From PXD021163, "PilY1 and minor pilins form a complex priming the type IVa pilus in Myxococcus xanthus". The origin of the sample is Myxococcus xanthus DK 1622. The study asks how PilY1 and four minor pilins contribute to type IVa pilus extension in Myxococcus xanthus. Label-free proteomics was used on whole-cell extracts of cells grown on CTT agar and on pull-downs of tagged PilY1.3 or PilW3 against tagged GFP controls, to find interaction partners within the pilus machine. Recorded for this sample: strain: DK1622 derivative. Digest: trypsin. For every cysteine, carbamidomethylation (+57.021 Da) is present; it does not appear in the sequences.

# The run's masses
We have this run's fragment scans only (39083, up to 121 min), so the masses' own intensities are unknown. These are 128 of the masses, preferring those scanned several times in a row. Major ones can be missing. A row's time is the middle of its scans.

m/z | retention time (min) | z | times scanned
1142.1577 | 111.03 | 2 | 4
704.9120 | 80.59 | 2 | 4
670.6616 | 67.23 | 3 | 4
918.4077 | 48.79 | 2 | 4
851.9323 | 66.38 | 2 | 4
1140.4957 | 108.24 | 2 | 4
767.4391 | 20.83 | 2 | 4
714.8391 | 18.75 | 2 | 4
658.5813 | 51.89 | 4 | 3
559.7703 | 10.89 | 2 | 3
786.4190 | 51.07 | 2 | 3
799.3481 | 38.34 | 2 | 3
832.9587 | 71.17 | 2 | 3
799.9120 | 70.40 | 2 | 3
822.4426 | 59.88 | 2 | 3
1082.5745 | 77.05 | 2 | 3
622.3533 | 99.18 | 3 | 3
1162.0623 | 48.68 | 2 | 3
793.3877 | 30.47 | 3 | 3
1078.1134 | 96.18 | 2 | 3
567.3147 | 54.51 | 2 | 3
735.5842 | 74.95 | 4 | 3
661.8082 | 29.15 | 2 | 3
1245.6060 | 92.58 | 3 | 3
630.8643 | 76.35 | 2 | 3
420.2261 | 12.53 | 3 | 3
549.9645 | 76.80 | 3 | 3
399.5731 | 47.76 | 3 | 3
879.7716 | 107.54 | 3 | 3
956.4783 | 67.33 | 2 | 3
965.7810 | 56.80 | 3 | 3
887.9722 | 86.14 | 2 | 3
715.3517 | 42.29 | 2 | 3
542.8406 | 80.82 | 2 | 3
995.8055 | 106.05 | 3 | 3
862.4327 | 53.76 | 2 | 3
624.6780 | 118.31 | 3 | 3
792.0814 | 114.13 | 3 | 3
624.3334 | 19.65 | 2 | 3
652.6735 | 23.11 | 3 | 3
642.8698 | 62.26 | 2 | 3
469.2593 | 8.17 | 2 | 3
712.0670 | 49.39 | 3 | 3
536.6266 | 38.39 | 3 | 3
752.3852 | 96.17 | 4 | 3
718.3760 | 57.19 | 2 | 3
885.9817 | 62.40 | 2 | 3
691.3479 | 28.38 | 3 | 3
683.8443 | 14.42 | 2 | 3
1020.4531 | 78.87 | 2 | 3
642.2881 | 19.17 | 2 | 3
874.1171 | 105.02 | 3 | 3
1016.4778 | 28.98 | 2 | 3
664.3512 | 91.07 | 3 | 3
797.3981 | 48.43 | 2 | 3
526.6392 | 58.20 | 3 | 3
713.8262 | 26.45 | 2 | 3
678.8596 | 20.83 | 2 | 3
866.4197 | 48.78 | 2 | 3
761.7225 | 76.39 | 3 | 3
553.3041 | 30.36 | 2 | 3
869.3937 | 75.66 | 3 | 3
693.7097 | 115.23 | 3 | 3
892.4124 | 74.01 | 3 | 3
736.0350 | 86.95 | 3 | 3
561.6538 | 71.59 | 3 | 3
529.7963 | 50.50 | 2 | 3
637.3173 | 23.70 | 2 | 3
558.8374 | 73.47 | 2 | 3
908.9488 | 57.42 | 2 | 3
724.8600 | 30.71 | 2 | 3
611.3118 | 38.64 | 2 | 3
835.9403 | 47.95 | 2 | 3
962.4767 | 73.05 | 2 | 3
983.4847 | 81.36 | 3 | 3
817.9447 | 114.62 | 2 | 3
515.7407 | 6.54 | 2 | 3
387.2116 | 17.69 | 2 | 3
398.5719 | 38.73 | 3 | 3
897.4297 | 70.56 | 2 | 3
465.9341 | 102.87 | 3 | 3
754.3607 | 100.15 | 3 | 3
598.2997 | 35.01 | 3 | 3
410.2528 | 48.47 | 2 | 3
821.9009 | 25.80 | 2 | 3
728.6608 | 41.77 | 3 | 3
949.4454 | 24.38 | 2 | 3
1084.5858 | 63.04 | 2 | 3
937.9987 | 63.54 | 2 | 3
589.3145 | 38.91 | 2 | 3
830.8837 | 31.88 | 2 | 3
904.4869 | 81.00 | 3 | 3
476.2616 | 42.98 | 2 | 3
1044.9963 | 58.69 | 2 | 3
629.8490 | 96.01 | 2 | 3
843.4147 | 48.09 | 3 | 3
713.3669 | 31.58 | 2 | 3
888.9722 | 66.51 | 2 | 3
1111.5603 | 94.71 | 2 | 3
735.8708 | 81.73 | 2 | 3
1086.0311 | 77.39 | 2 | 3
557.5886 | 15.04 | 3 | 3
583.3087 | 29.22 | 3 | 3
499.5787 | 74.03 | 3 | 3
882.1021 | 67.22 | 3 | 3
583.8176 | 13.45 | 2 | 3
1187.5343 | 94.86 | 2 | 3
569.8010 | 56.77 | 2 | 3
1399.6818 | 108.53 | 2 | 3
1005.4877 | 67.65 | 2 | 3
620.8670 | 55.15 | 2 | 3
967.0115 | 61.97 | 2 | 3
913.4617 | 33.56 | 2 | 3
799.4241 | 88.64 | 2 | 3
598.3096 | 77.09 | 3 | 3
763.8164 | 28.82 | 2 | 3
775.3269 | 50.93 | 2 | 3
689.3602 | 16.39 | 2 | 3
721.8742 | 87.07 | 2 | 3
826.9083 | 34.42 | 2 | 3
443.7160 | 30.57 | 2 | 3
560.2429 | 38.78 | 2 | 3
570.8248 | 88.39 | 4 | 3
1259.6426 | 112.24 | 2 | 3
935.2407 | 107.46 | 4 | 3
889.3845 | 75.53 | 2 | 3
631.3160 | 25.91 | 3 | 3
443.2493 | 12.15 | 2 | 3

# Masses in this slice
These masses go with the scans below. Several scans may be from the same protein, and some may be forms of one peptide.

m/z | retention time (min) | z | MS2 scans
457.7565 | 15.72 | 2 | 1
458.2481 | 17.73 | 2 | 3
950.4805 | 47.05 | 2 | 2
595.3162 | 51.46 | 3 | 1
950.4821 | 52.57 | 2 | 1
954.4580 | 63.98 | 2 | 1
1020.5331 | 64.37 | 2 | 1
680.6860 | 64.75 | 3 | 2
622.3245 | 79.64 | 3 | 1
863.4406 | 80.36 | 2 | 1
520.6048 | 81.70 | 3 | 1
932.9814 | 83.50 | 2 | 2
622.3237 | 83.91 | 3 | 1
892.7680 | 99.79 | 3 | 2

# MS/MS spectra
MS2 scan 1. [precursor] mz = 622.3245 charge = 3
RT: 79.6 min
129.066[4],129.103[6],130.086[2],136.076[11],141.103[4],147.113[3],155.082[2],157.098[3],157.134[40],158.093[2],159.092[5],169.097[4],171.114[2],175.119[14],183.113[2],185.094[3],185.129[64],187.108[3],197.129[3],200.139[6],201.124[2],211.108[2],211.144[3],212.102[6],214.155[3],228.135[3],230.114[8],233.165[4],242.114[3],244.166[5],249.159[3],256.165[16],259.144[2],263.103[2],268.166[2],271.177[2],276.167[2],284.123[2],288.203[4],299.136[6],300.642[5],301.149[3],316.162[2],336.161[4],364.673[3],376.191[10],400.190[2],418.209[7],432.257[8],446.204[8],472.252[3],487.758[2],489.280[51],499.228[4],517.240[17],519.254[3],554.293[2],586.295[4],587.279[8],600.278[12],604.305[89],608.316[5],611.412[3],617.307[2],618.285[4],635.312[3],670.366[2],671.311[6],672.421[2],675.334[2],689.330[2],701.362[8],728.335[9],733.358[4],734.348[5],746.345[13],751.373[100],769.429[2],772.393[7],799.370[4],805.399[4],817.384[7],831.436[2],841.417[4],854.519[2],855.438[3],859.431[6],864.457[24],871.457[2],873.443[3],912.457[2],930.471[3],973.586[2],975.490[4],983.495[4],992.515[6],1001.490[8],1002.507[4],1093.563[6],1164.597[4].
Identified fragments: internal AP-CO at 141.103 | internal PS-CO at 157.098 | a2 at 157.134 | y1-NH3 at 158.093 | internal AP at 169.097 | y1 at 175.119 | internal SL-H2O at 183.113 | internal PS at 185.094 | b2 at 185.129 | internal SL at 201.124 | internal TQ-H2O at 212.102 | internal TQ at 230.114 | internal PSG at 242.114 | b3 at 256.165 | internal FN[Deamidated] at 263.103 | y2-NH3 at 271.177 | y2 at 288.203 | internal PSGG at 299.136 | internal ATQ at 301.149 | y7^2+ at 376.191 | y4 at 432.257 | internal PSGGF at 446.204 | y5-NH3 at 472.252 | y9-H2O^2+ at 487.758 | y5 at 489.280 | internal PSGGFA at 517.240 | b7 at 554.293 | y6-H2O at 586.295 | y6-NH3 at 587.279 | y6 at 604.305 | b8 at 701.362 | y7-H2O at 733.358 | y7-NH3 at 734.348 | y7 at 751.373 | b9 at 772.393 | y16^2+ at 805.399 | b10-H2O at 855.438 | y8 at 864.457 | b10 at 873.443 | y9-NH3 at 975.490 | b11-H2O at 983.495 | y9 at 992.515 | y10 at 1093.563 | y11 at 1164.597
Plausible peptides:
1) ALAPSGGFATQIFN[Deamidated]GGSLR | secure, 99%
From: TonB-dependent receptor (MXAN_4746, Q1D365)

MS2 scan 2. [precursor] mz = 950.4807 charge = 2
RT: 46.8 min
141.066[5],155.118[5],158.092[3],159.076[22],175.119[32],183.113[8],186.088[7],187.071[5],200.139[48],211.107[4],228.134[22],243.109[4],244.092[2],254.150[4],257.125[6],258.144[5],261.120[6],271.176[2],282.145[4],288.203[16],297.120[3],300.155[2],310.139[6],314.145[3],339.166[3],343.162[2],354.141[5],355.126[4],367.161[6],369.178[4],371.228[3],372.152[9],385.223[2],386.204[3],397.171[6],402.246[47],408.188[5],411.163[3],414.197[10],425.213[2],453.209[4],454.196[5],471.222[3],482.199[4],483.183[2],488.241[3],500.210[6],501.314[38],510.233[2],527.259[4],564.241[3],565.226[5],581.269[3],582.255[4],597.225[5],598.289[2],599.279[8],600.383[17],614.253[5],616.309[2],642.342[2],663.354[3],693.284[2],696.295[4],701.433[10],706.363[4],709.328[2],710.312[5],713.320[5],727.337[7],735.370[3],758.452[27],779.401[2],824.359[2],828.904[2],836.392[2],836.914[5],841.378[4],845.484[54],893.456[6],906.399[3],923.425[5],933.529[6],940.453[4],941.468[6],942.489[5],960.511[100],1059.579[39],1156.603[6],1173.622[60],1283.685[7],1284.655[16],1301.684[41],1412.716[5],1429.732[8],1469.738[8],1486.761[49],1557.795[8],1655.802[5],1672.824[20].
Identified fragments: internal GT-H2O at 141.066 | y1-NH3 at 158.092 | internal GT at 159.076 | y1 at 175.119 | internal GQ at 186.088 | internal N[Deamidated]A at 187.071 | a2 at 200.139 | b2-NH3 at 211.107 | b2 at 228.134 | internal QN at 243.109 | internal N[Deamidated]AG at 244.092 | internal QQ at 257.125 | internal GTV at 258.144 | y2-NH3 at 271.176 | y2 at 288.203 | internal LN[Deamidated]A at 300.155 | internal GQQ at 314.145 | b3 at 343.162 | internal N[Deamidated]AGQ at 372.152 | y3-NH3 at 385.223 | a4 at 386.204 | b4-NH3 at 397.171 | y3 at 402.246 | b4 at 414.197 | b5-H2O at 453.209 | b5-NH3 at 454.196 | b5 at 471.222 | y4 at 501.314 | b6-H2O at 581.269 | b6-NH3 at 582.255 | b6 at 599.279 | y5 at 600.383 | y12-H2O^2+ at 642.342 | y6 at 701.433 | y13-H2O^2+ at 706.363 | b7-H2O at 709.328 | b7-NH3 at 710.312 | b7 at 727.337 | y14-NH3^2+ at 735.370 | y7 at 758.452 | y15^2+ at 779.401 | b8-NH3 at 824.359 | y16^2+ at 836.914 | b8 at 841.378 | y8 at 845.484 | y17^2+ at 893.456 | b9-NH3 at 923.425 | b9 at 940.453 | parent-H2O^2+ at 941.468 | y9 at 960.511 | y10 at 1059.579 | y11-NH3 at 1156.603 | y11 at 1173.622 | y12-NH3 at 1284.655 | y12 at 1301.684 | y13-NH3 at 1412.716 | y13 at 1429.732 | y14-NH3 at 1469.738 | y14 at 1486.761 | y15 at 1557.795 | y16-NH3 at 1655.802 | y16 at 1672.824
Plausible peptides:
1) NLN[Deamidated]AGQQNVDSGTVVNLR | secure, 99%
From: TonB-dependent receptor (MXAN_4746, Q1D365)

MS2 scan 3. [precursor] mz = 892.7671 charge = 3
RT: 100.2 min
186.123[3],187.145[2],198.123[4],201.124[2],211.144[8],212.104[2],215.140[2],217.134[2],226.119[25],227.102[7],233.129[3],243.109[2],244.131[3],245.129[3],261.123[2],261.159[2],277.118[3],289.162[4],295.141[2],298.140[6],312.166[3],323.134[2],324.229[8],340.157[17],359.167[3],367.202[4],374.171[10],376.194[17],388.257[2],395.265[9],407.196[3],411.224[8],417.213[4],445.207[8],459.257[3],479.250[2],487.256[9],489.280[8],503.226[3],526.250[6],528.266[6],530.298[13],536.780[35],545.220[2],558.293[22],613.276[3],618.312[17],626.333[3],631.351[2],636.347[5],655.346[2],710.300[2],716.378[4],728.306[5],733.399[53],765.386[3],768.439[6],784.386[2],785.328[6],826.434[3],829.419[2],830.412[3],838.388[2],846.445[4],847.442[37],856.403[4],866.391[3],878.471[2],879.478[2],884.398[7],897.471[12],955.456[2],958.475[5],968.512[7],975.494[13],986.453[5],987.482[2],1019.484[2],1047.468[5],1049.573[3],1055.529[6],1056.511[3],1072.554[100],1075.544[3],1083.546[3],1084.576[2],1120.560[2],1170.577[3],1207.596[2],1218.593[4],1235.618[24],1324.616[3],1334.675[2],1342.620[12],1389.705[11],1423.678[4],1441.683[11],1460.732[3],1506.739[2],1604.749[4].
Identified fragments: internal PQ-CO at 198.123 | internal LS at 201.124 | internal LP at 211.144 | internal NP at 212.104 | internal PF-CO at 217.134 | internal PQ at 226.119 | internal PE at 227.102 | internal YP-CO at 233.129 | internal QN at 243.109 | internal PF at 245.129 | internal YP at 261.123 | internal FL at 261.159 | internal EF at 277.118 | y2 at 289.162 | b3 at 298.140 | internal LPL at 324.229 | y3-NH3 at 359.167 | y6^2+ at 367.202 | internal PEF at 374.171 | y3 at 376.194 | internal PLEA at 411.224 | a4 at 417.213 | b4 at 445.207 | y8-H2O^2+ at 479.250 | internal PEFL at 487.256 | y4 at 489.280 | internal YPQN at 503.226 | internal PLEAN[Deamidated] at 526.250 | y9-NH3^2+ at 528.266 | a5 at 530.298 | y9^2+ at 536.780 | b5 at 558.293 | y10^2+ at 618.312 | y5 at 636.347 | b6 at 655.346 | y6-NH3 at 716.378 | y6 at 733.399 | y7-NH3 at 830.412 | y7 at 847.442 | b8 at 897.471 | y8-NH3 at 958.475 | b9 at 968.512 | y8 at 975.494 | y9-NH3 at 1055.529 | y9 at 1072.554 | b10 at 1083.546 | b11 at 1170.577 | y10-NH3 at 1218.593 | y10 at 1235.618 | b13-H2O at 1324.616 | y11 at 1334.675 | b13 at 1342.620 | b14-H2O at 1423.678 | b14 at 1441.683 | y13 at 1506.739 | b15 at 1604.749
Plausible peptides:
1) APEFLPLEAN[Deamidated]SDGVYPQNPFLSNR | secure, 98%
From: TonB-dependent receptor (MXAN_4746, Q1D365)

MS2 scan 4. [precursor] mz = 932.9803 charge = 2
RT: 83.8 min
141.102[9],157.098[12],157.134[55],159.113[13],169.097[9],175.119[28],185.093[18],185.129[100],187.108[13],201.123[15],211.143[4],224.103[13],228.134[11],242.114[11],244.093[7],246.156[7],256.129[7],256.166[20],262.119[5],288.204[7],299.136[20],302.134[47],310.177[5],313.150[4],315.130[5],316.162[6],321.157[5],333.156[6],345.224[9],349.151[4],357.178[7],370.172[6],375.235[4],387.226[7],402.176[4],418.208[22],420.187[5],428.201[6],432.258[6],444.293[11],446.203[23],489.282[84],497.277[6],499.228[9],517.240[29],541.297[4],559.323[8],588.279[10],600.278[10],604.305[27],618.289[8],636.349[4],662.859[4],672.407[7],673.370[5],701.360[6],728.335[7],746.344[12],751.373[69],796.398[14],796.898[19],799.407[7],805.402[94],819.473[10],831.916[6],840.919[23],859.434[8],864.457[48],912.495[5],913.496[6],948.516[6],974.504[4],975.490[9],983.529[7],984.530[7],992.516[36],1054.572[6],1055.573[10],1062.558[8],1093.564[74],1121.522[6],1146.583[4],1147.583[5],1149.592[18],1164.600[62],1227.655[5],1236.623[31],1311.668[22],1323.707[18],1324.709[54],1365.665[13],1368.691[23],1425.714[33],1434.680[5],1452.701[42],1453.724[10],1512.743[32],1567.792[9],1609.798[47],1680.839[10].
Same neutral mass as scan 1, in a different charge state, but 4 min later. Recurring here: scan 1's y5, y6, y7, y8, y9, y10, y11 and y16^2+.
Identified fragments: internal AP-CO at 141.102 | internal PS-CO at 157.098 | a2 at 157.134 | internal AP at 169.097 | y1 at 175.119 | internal PS at 185.093 | b2 at 185.129 | internal SL at 201.123 | internal PSG-H2O at 224.103 | internal PSG at 242.114 | internal APS at 256.129 | b3 at 256.166 | internal GGF at 262.119 | y2 at 288.204 | internal PSGG at 299.136 | internal APSG at 313.150 | internal GGFA at 333.156 | internal SGGF at 349.151 | y3 at 375.235 | y4 at 432.258 | internal PSGGF at 446.203 | y5 at 489.282 | b6 at 497.277 | internal PSGGFA at 517.240 | y6 at 604.305 | a8 at 673.370 | b8 at 701.360 | y7 at 751.373 | y16-H2O^2+ at 796.398 | y16-H2O^2+ isotope at 796.898 | y16^2+ at 805.402 | y17-H2O^2+ at 831.916 | y17^2+ at 840.919 | y8 at 864.457 | y9-H2O at 974.504 | y9-NH3 at 975.490 | y9 at 992.516 | y10 at 1093.564 | y11-H2O at 1146.583 | y11-NH3 at 1147.583 | y11 at 1164.600 | y12 at 1311.668 | y13 at 1368.691 | y14 at 1425.714 | y15 at 1512.743 | y16 at 1609.798 | y17 at 1680.839
Plausible peptides:
1) ALAPSGGFATQIFN[Deamidated]GGSLR | secure, 99%
From: TonB-dependent receptor (MXAN_4746, Q1D365)

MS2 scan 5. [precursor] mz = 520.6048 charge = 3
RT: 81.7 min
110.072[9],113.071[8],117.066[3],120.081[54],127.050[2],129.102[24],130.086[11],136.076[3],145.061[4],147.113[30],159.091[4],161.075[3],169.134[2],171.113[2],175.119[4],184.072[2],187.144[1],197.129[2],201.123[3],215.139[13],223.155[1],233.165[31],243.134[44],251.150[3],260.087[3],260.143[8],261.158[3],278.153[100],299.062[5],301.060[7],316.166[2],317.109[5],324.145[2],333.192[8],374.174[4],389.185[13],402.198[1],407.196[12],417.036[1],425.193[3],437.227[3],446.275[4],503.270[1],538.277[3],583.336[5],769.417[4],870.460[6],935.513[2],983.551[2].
Identified fragments: Imm-H at 110.072 | Imm-F at 120.081 | y1-H2O at 129.102 | y1-NH3 at 130.086 | y1 at 147.113 | Imm-W at 159.091 | a2 at 233.165 | internal SGD at 260.087 | b2 at 261.158 | y2-NH3 at 316.166 | internal GSGD at 317.109 | y2 at 333.192 | internal TWH at 425.193 | internal WHL at 437.227 | y3 at 446.275 | internal LTWH at 538.277 | y4 at 583.336 | y5 at 769.417 | y6 at 870.460 | y7 at 983.551
Plausible peptides:
1) FIGSGDLTWHLWK | secure, 99%
From: TonB-dependent receptor (MXAN_4746, Q1D365)

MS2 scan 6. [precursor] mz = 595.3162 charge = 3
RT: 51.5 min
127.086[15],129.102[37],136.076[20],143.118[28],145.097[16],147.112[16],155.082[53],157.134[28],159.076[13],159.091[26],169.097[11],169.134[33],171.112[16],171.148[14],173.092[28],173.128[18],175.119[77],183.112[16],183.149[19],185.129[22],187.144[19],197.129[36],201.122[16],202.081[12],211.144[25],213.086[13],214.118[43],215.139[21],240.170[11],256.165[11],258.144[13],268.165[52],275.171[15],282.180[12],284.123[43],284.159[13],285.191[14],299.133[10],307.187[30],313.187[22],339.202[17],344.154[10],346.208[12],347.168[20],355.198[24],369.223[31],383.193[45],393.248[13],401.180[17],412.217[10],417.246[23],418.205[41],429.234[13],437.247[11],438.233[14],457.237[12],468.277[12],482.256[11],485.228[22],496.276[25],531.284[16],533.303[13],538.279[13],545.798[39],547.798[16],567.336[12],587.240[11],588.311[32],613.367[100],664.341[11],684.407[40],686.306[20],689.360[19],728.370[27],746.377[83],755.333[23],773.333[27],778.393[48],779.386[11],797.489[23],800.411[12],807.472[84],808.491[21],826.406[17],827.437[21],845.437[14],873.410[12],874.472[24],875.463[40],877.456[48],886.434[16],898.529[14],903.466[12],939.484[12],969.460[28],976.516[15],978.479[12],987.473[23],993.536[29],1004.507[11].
Identified fragments: a2 at 145.097 | b2-H2O at 155.082 | b2 at 173.092 | y1 at 175.119 | internal VGT at 258.144 | internal PGL at 268.165 | internal GSPG at 299.133 | b4 at 344.154 | y3 at 347.168 | internal SPGL at 355.198 | y4-NH3 at 401.180 | y4 at 418.205 | b5 at 457.237 | y5 at 531.284 | y12-H2O^2+ at 547.798 | y6 at 588.311 | y15^2+ at 664.341 | y7 at 689.360 | y8-H2O at 728.370 | y8 at 746.377 | b10 at 826.406 | y9-H2O at 827.437 | y9 at 845.437 | b11 at 939.484
Plausible peptides:
1) ATGNIAGSPGLVGTGIAGDR | secure, 99%
From: TonB-dependent receptor (MXAN_4746, Q1D365)

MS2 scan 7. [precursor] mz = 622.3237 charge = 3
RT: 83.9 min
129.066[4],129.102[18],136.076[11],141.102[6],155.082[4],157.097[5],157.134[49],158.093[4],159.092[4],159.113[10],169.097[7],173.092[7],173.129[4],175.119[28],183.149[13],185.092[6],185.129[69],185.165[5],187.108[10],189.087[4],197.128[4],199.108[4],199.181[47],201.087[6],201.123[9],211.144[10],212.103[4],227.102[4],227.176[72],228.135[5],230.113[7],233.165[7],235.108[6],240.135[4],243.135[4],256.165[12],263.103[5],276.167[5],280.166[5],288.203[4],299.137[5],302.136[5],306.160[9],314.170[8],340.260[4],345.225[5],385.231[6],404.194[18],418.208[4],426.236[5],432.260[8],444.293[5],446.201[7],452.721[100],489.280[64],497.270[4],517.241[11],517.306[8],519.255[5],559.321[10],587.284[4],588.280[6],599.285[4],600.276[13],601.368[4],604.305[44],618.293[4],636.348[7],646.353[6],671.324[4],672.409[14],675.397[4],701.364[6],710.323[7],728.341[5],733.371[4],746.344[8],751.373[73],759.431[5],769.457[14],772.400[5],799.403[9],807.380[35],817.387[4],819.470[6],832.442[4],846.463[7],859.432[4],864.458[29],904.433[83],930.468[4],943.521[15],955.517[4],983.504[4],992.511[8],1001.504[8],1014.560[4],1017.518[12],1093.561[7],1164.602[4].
The same precursor as scan 1, but 4 min later. The peaks in common include that scan's y4, y5, y6, y7, y8, y9, y10 and y11.
Identified fragments: a2 at 157.134 | y1-NH3 at 158.093 | y1 at 175.119 | b2 at 185.129 | b3 at 256.165 | y2 at 288.203 | internal PSGG at 299.137 | y4 at 432.260 | internal PSGGF at 446.201 | y5 at 489.280 | b6 at 497.270 | internal PSGGFA at 517.241 | y6-NH3 at 587.284 | y6 at 604.305 | b8 at 701.364 | y7-H2O at 733.371 | y7 at 751.373 | b9 at 772.400 | y8 at 864.458 | b11-H2O at 983.504 | y9 at 992.511 | b11 at 1001.504 | y10 at 1093.561 | y11 at 1164.602
Plausible peptides:
1) ALAPSGGFATQIFN[Deamidated]GGSLR | secure, 99%
From: TonB-dependent receptor (MXAN_4746, Q1D365)

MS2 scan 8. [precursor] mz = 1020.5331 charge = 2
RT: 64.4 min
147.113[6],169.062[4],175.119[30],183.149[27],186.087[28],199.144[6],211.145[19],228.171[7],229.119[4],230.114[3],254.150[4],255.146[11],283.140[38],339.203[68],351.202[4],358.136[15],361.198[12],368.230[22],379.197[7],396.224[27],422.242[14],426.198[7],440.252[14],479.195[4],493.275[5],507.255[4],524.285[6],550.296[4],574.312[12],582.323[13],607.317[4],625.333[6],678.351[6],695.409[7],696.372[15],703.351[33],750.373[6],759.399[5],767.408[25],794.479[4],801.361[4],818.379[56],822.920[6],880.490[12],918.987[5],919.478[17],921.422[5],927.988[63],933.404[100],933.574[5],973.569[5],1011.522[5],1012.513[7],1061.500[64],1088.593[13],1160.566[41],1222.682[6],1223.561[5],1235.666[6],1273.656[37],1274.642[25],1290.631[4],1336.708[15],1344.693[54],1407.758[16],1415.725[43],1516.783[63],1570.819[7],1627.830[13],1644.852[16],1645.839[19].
Identified fragments: b2-NH3 at 169.062 | y1 at 175.119 | internal PL-CO at 183.149 | b2 at 186.087 | internal PL at 211.145 | internal VK at 228.171 | internal QT at 230.114 | a3 at 255.146 | b3 at 283.140 | internal PLQ at 339.203 | y2 at 361.198 | a4 at 368.230 | b4-NH3 at 379.197 | b4 at 396.224 | internal PLQT at 440.252 | b5-NH3 at 507.255 | b5 at 524.285 | internal PLQTAA at 582.323 | b6-H2O at 607.317 | b6 at 625.333 | b7-H2O at 678.351 | b7 at 696.372 | b8-NH3 at 750.373 | b8 at 767.408 | y6-H2O at 801.361 | y14^2+ at 822.920 | b9 at 880.490 | y16-H2O^2+ at 918.987 | y16-NH3^2+ at 919.478 | y16^2+ at 927.988 | y7 at 933.404 | parent-H2O^2+ at 1011.522 | y8 at 1061.500 | y9 at 1160.566 | y10 at 1273.656 | b13 at 1336.708 | y11 at 1344.693 | y12 at 1415.725 | y13 at 1516.783 | y14-NH3 at 1627.830 | y14 at 1644.852
Plausible peptides:
1) ANPLQTAALVKNDEDVWR | favoured, 70%
2) ANPLQTAALVKDNEDVWR | outside chance, 30%
From: TonB-dependent receptor (MXAN_4746, Q1D365) (or a close relative), if the peptide is right

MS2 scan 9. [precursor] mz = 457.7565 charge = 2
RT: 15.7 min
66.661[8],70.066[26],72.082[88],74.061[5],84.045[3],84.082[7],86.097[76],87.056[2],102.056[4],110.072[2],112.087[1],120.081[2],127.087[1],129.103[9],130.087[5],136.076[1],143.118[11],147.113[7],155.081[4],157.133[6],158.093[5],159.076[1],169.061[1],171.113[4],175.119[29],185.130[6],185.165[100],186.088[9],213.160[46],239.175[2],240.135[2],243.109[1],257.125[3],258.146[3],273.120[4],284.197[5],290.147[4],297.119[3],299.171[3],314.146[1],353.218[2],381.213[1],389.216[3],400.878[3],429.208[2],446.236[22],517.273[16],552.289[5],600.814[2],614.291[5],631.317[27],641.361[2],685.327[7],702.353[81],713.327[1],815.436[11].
Identified fragments: Imm-V at 72.082 | Imm-L/I at 86.097 | Imm-N at 87.056 | Imm-R-NH3 at 112.087 | internal LA-CO at 157.133 | y1-NH3 at 158.093 | y1 at 175.119 | internal LA at 185.130 | a2 at 185.165 | internal AN at 186.088 | b2 at 213.160 | internal NAG at 243.109 | internal ANA at 257.125 | y2-NH3 at 273.120 | b3 at 284.197 | y2 at 290.147 | internal LAN at 299.171 | internal ANAG at 314.146 | b4-NH3 at 381.213 | y3 at 389.216 | y4-NH3 at 429.208 | y4 at 446.236 | y5 at 517.273 | y6-NH3 at 614.291 | y6 at 631.317 | y7-NH3 at 685.327 | y7 at 702.353 | y8 at 815.436
Plausible peptides:
1) VLANAGVDR | secure, 99%
From: TonB-dependent receptor (MXAN_4746, Q1D365)

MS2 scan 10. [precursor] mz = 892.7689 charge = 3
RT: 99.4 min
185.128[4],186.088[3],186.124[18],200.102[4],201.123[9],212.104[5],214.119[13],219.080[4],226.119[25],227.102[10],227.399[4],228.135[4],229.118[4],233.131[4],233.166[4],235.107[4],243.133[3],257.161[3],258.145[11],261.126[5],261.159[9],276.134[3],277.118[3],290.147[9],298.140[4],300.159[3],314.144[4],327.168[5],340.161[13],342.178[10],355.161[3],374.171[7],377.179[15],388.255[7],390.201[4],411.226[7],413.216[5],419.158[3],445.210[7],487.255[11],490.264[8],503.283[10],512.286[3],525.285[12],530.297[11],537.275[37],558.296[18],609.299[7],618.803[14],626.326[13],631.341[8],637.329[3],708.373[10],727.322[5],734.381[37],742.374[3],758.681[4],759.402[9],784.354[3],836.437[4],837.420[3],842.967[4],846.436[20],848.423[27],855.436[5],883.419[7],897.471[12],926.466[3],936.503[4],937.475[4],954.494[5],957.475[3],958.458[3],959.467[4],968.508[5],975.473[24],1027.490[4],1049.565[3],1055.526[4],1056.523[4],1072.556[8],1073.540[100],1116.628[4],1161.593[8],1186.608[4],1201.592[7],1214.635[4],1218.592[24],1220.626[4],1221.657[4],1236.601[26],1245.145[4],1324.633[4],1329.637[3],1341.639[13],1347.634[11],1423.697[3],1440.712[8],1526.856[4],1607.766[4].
Same precursor as scan 3. A modification may sit on another residue here, which would move the fragments between the two sites. The peaks in common include that scan's b3, b4, b5, b8 and b9.
Identified fragments: internal AN at 186.088 | internal LS at 201.123 | internal NP at 212.104 | internal PQ at 226.119 | internal PE at 227.102 | internal YP-CO at 233.131 | internal FL-CO at 233.166 | internal LE at 243.133 | internal YP at 261.126 | internal FL at 261.159 | internal EF at 277.118 | y2 at 290.147 | b3 at 298.140 | internal PQN at 340.161 | internal PEF at 374.171 | y3 at 377.179 | internal EFL at 390.201 | internal PLEA at 411.226 | b4 at 445.210 | internal PEFL at 487.255 | y4 at 490.264 | a5 at 530.297 | y9^2+ at 537.275 | b5 at 558.296 | y10^2+ at 618.803 | y5 at 637.329 | y6 at 734.381 | y7 at 848.423 | b8 at 897.471 | y8-NH3 at 959.467 | b9 at 968.508 | y9-H2O at 1055.526 | y9-NH3 at 1056.523 | y9 at 1073.540 | y10-H2O at 1218.592 | y10 at 1236.601 | b13 at 1341.639 | b14-NH3 at 1423.697 | b14 at 1440.712
Plausible peptides:
1) APEFLPLEANSDGVYPQNPFLSN[Deamidated]R | secure, 99%
From: TonB-dependent receptor (MXAN_4746, Q1D365)

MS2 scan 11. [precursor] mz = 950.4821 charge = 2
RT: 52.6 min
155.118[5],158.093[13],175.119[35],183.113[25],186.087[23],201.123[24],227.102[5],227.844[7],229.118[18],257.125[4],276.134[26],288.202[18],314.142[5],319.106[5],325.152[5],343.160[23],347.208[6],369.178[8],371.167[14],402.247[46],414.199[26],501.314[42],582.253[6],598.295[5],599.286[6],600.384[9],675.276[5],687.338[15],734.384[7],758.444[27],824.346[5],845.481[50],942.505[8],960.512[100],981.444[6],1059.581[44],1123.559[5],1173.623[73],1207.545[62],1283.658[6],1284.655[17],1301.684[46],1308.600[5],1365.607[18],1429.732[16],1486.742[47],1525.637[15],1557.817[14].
Same precursor as scan 2, but 6 min later. A modification may sit on another residue here, which would move the fragments between the two sites. The peaks in common include scan 2's y4, y5, y8, y9, y10, y11, y12 and y13.
Identified fragments: y1-NH3 at 158.093 | y1 at 175.119 | internal NA at 186.087 | a2 at 201.123 | b2 at 229.118 | internal QQ at 257.125 | y2 at 288.202 | b3-H2O at 325.152 | b3 at 343.160 | internal QQN at 371.167 | y3 at 402.247 | b4 at 414.199 | y4 at 501.314 | b6-NH3 at 582.253 | y5 at 600.384 | b8-NH3 at 824.346 | y8 at 845.481 | y9-H2O at 942.505 | y9 at 960.512 | y10 at 1059.581 | y11 at 1173.623 | y12-NH3 at 1284.655 | y12 at 1301.684 | y13 at 1429.732
Plausible peptides:
1) N[Deamidated]LNAGQQNVDSGTVVNLR | probable, 95%
From: TonB-dependent receptor (MXAN_4746, Q1D365)

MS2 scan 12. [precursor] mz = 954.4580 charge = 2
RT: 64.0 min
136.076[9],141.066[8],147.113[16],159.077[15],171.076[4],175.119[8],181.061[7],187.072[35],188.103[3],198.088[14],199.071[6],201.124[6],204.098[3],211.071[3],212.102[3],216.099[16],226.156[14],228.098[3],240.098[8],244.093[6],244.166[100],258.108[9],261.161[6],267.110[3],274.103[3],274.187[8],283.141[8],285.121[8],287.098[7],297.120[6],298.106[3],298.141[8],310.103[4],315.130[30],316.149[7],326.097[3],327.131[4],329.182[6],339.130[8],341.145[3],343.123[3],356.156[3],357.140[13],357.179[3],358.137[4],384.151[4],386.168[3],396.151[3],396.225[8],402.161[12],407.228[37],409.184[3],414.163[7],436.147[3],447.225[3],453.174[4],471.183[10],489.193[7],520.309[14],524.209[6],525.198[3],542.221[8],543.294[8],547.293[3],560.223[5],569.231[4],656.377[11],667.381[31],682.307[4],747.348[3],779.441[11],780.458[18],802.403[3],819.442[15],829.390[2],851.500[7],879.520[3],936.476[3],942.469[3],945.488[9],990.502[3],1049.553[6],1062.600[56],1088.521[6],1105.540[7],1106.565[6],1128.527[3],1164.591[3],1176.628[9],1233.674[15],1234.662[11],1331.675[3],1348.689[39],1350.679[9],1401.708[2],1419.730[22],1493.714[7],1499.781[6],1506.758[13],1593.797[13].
Identified fragments: Imm-Y at 136.076 | y1 at 147.113 | a2 at 159.077 | b2 at 187.072 | internal QS-CO at 188.103 | internal QS-H2O at 198.088 | internal NP at 212.102 | internal QS at 216.099 | y2-H2O at 226.156 | internal EQ-H2O at 240.098 | internal AN[Deamidated]G at 244.093 | y2 at 244.166 | internal EQ at 258.108 | internal LF at 261.161 | internal SAN[Deamidated] at 274.103 | internal PNA at 283.141 | internal N[Deamidated]GN at 287.098 | b3-H2O at 297.120 | b3-NH3 at 298.106 | b3 at 315.130 | internal AN[Deamidated]GN at 358.137 | b4-H2O at 384.151 | internal PNAL at 396.225 | b4 at 402.161 | y3 at 407.228 | b5-H2O at 471.183 | b5 at 489.193 | y4 at 520.309 | b6-H2O at 542.221 | internal PNALF at 543.294 | b6 at 560.223 | internal PNALFL at 656.377 | y5 at 667.381 | y6 at 780.458 | y7 at 851.500 | y9 at 1062.600 | y10 at 1176.628 | y11 at 1233.674 | y12-NH3 at 1331.675 | y12 at 1348.689 | y13 at 1419.730 | y14 at 1506.758 | y15 at 1593.797
Plausible peptides:
1) GEQSSAN[Deamidated]GNPNALFLYPK | secure, 98%
From: TonB-dependent receptor (MXAN_4746, Q1D365)

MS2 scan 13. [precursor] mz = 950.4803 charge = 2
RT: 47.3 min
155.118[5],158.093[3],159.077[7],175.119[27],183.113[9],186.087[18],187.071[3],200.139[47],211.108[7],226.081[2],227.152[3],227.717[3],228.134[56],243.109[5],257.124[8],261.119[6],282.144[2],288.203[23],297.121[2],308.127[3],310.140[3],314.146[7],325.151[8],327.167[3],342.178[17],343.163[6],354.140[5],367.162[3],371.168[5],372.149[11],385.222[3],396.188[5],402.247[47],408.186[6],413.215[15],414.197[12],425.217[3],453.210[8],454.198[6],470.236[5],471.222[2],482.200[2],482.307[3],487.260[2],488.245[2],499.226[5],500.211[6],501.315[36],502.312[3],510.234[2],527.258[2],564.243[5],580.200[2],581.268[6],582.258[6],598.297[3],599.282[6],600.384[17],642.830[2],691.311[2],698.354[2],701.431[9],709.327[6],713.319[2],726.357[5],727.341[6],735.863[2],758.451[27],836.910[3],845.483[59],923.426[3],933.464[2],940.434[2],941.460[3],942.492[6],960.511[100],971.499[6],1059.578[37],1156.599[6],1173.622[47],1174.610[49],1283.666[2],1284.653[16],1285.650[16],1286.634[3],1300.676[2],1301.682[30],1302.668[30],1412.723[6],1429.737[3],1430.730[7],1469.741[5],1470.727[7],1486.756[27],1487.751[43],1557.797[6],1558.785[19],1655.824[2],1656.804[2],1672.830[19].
The same precursor as scan 2. A modification may sit on another residue here, which would move the fragments between the two sites. Shared peaks include scan 2's y7, y8, y9, y10, y11, y12, y16 and y16^2+.
Identified fragments: y1-NH3 at 158.093 | internal GT at 159.077 | y1 at 175.119 | internal NA at 186.087 | internal GQ[Deamidated] at 187.071 | a2 at 200.139 | b2-NH3 at 211.108 | b2 at 228.134 | internal QN at 243.109 | y2 at 288.203 | b3-NH3 at 325.151 | b3 at 342.178 | internal Q[Deamidated]QN at 372.149 | y3-NH3 at 385.222 | b4-NH3 at 396.188 | y3 at 402.247 | b4 at 413.215 | b5-NH3 at 453.210 | b5 at 470.236 | internal Q[Deamidated]QNV at 471.222 | y4 at 501.315 | b6-H2O at 581.268 | b6-NH3 at 582.258 | b6 at 599.282 | y5 at 600.384 | y12-NH3^2+ at 642.830 | y6 at 701.431 | b7-H2O at 709.327 | b7 at 727.341 | y14-NH3^2+ at 735.863 | y7 at 758.451 | y16^2+ at 836.910 | y8 at 845.483 | b9-NH3 at 923.426 | y9 at 960.511 | y10 at 1059.578 | y11-NH3 at 1156.599 | y11 at 1173.622 | y12-H2O at 1283.666 | y12-NH3 at 1284.653 | y12-NH3 isotope at 1285.650 | y12 at 1301.682 | y13-H2O at 1412.723 | y13 at 1430.730 | y14-H2O at 1469.741 | y14-NH3 at 1470.727 | y14 at 1487.751 | y15 at 1558.785 | y16 at 1672.830
Plausible peptides:
1) NLNAGQ[Deamidated]QNVDSGTVVNLR | favoured, 70%
2) NLNAGQQN[Deamidated]VDSGTVVNLR | outside chance, 25%
From: TonB-dependent receptor (MXAN_4746, Q1D365)

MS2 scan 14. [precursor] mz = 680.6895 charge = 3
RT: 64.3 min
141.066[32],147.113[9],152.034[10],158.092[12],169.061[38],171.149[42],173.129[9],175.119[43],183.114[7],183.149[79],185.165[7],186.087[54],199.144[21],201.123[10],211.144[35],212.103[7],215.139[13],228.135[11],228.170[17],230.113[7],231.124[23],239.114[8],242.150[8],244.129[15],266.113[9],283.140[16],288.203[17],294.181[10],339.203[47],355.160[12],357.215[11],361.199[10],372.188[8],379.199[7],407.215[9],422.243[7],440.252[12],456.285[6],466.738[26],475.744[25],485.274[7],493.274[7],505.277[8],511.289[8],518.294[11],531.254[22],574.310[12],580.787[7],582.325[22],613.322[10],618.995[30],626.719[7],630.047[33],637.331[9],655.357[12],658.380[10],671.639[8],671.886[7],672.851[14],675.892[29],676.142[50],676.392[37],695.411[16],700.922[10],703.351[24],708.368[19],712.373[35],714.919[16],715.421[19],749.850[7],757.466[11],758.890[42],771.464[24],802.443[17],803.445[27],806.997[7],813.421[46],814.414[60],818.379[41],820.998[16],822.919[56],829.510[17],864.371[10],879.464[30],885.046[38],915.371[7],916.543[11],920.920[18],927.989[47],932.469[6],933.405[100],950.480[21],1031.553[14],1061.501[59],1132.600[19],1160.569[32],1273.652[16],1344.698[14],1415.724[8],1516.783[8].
Identified fragments: a2 at 158.092 | b2-NH3 at 169.061 | y1 at 175.119 | b2 at 186.087 | internal TAA at 244.129 | b3-NH3 at 266.113 | b3 at 283.140 | internal PLQ at 339.203 | internal TAAL at 357.215 | y2 at 361.199 | internal QTAA at 372.188 | b4-NH3 at 379.199 | internal PLQT at 440.252 | internal PLQTA at 511.289 | y8^2+ at 531.254 | y9^2+ at 580.787 | internal PLQTAA at 582.325 | y16^3+ at 618.995 | y10^2+ at 637.331 | y11^2+ at 672.851 | y12^2+ at 708.368 | y13^2+ at 758.890 | y14-NH3^2+ at 814.414 | y14^2+ at 822.919 | y15^2+ at 879.464 | y16^2+ at 927.989 | y7 at 933.405 | y8 at 1061.501 | y9 at 1160.569 | y10 at 1273.652 | y11 at 1344.698 | y12 at 1415.724 | y13 at 1516.783
Plausible peptides:
1) ANPLQTAALVKNDEDVWR | probable, 95%
From: TonB-dependent receptor (MXAN_4746, Q1D365) (or a close relative)

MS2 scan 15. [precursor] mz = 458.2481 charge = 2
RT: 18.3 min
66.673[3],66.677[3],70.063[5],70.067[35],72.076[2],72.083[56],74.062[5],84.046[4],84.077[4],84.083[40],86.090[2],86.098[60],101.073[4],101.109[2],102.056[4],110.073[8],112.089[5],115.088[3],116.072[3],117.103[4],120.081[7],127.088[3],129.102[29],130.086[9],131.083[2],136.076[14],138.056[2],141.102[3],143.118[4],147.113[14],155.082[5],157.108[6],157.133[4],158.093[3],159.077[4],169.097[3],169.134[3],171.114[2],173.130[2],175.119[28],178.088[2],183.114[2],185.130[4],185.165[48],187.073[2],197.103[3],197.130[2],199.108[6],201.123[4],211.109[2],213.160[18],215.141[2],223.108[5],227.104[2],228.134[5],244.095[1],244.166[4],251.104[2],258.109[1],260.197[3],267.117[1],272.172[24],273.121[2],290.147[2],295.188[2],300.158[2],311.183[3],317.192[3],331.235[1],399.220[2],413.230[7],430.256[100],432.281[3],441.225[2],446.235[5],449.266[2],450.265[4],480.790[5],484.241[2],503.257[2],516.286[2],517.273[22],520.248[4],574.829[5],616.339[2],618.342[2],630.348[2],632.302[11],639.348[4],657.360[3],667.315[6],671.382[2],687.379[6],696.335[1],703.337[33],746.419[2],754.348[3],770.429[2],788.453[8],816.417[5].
Compared with scan 9, the neutral mass is about 0.98 Da heavier. Shared peaks include that scan's b2, y1, y2, y4 and y5. Shifted by that mass: that scan's y6 to 632.302, y7 to 703.337, y8 to 816.417.
Identified fragments: Imm-V at 72.083 | Imm-L/I at 86.098 | Imm-R-NH3 at 112.089 | y1-H2O at 157.108 | y1-NH3 at 158.093 | y1 at 175.119 | a2 at 185.165 | b2 at 213.160 | internal AGV at 228.134 | internal N[Deamidated]AG at 244.095 | internal AN[Deamidated]A at 258.109 | y2-NH3 at 273.121 | y2 at 290.147 | internal LAN[Deamidated] at 300.158 | b4 at 399.220 | y4 at 446.235 | y5 at 517.273 | y6 at 632.302 | y7 at 703.337 | y8 at 816.417
Plausible peptides:
1) VLAN[Deamidated]AGVDR | secure, 99%
From: TonB-dependent receptor (MXAN_4746, Q1D365)

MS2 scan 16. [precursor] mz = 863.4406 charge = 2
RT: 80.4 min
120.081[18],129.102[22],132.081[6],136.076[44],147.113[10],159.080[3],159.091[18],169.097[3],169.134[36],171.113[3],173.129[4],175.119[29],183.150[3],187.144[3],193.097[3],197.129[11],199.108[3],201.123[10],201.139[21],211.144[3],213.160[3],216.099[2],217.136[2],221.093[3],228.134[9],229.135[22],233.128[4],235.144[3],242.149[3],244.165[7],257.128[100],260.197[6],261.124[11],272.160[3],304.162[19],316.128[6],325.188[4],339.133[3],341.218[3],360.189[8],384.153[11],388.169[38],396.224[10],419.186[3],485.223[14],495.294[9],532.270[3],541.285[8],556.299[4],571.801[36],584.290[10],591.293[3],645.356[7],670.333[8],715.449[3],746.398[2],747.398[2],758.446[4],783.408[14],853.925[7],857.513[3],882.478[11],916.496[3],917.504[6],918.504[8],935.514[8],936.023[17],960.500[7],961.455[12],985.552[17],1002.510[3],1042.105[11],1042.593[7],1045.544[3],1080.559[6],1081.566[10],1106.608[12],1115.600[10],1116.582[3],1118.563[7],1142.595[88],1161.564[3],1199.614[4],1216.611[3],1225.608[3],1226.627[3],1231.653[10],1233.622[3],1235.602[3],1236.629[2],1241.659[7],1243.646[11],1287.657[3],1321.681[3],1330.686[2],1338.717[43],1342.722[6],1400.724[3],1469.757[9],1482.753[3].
Identified fragments: Imm-Y at 136.076 | y1 at 175.119 | a2 at 193.097 | b2 at 221.093 | y2 at 304.162 | b3 at 384.153 | y3 at 419.186 | y4 at 532.270 | y5 at 645.356 | y6 at 758.446 | y7 at 857.513 | y9 at 1115.600 | y10-NH3 at 1226.627 | y10 at 1243.646 | y11 at 1342.722
Plausible peptides:
1) GYYVQEEVLLLDER | secure, 99%
From: TonB-dependent receptor (MXAN_4746, Q1D365)

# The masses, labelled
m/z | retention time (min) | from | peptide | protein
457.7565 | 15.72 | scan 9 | VLANAGVDR | TonB-dependent receptor (Q1D365)
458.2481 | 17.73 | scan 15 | VLAN[Deamidated]AGVDR | TonB-dependent receptor (Q1D365)
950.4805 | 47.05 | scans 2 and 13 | NLN[Deamidated]AGQQNVDSGTVVNLR | TonB-dependent receptor (Q1D365)
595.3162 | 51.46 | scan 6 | ATGNIAGSPGLVGTGIAGDR | TonB-dependent receptor (Q1D365)
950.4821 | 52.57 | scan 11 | N[Deamidated]LNAGQQNVDSGTVVNLR | TonB-dependent receptor (Q1D365)
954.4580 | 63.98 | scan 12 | GEQSSAN[Deamidated]GNPNALFLYPK | TonB-dependent receptor (Q1D365)
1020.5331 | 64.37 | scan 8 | ANPLQTAALVKNDEDVWR (uncertain) | TonB-dependent receptor (Q1D365) (or a close relative), if the peptide is right
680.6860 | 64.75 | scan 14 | ANPLQTAALVKNDEDVWR | TonB-dependent receptor (Q1D365) (or a close relative)
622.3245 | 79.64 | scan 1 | ALAPSGGFATQIFN[Deamidated]GGSLR | TonB-dependent receptor (Q1D365)
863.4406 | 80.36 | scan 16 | GYYVQEEVLLLDER | TonB-dependent receptor (Q1D365)
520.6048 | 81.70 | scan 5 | FIGSGDLTWHLWK | TonB-dependent receptor (Q1D365)
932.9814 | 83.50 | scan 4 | ALAPSGGFATQIFN[Deamidated]GGSLR | TonB-dependent receptor (Q1D365)
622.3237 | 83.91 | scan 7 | ALAPSGGFATQIFN[Deamidated]GGSLR | TonB-dependent receptor (Q1D365)
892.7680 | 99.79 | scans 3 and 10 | APEFLPLEANSDGVYPQNPFLSN[Deamidated]R | TonB-dependent receptor (Q1D365)

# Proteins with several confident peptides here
- Scans 1, 2, 3, 4, 5, 6, 7, 9, 10, 11, 12, 13, 14, 15 and 16: 9 peptides of TonB-dependent receptor (MXAN_4746, Q1D365). These scans cover residues 389-443, 451-459, 536-553, 563-576, 585-602, 643-662 and 704-722 of its 956 residues. 1 of the peptides could also come from a close relative. Scan 8 may belong here too.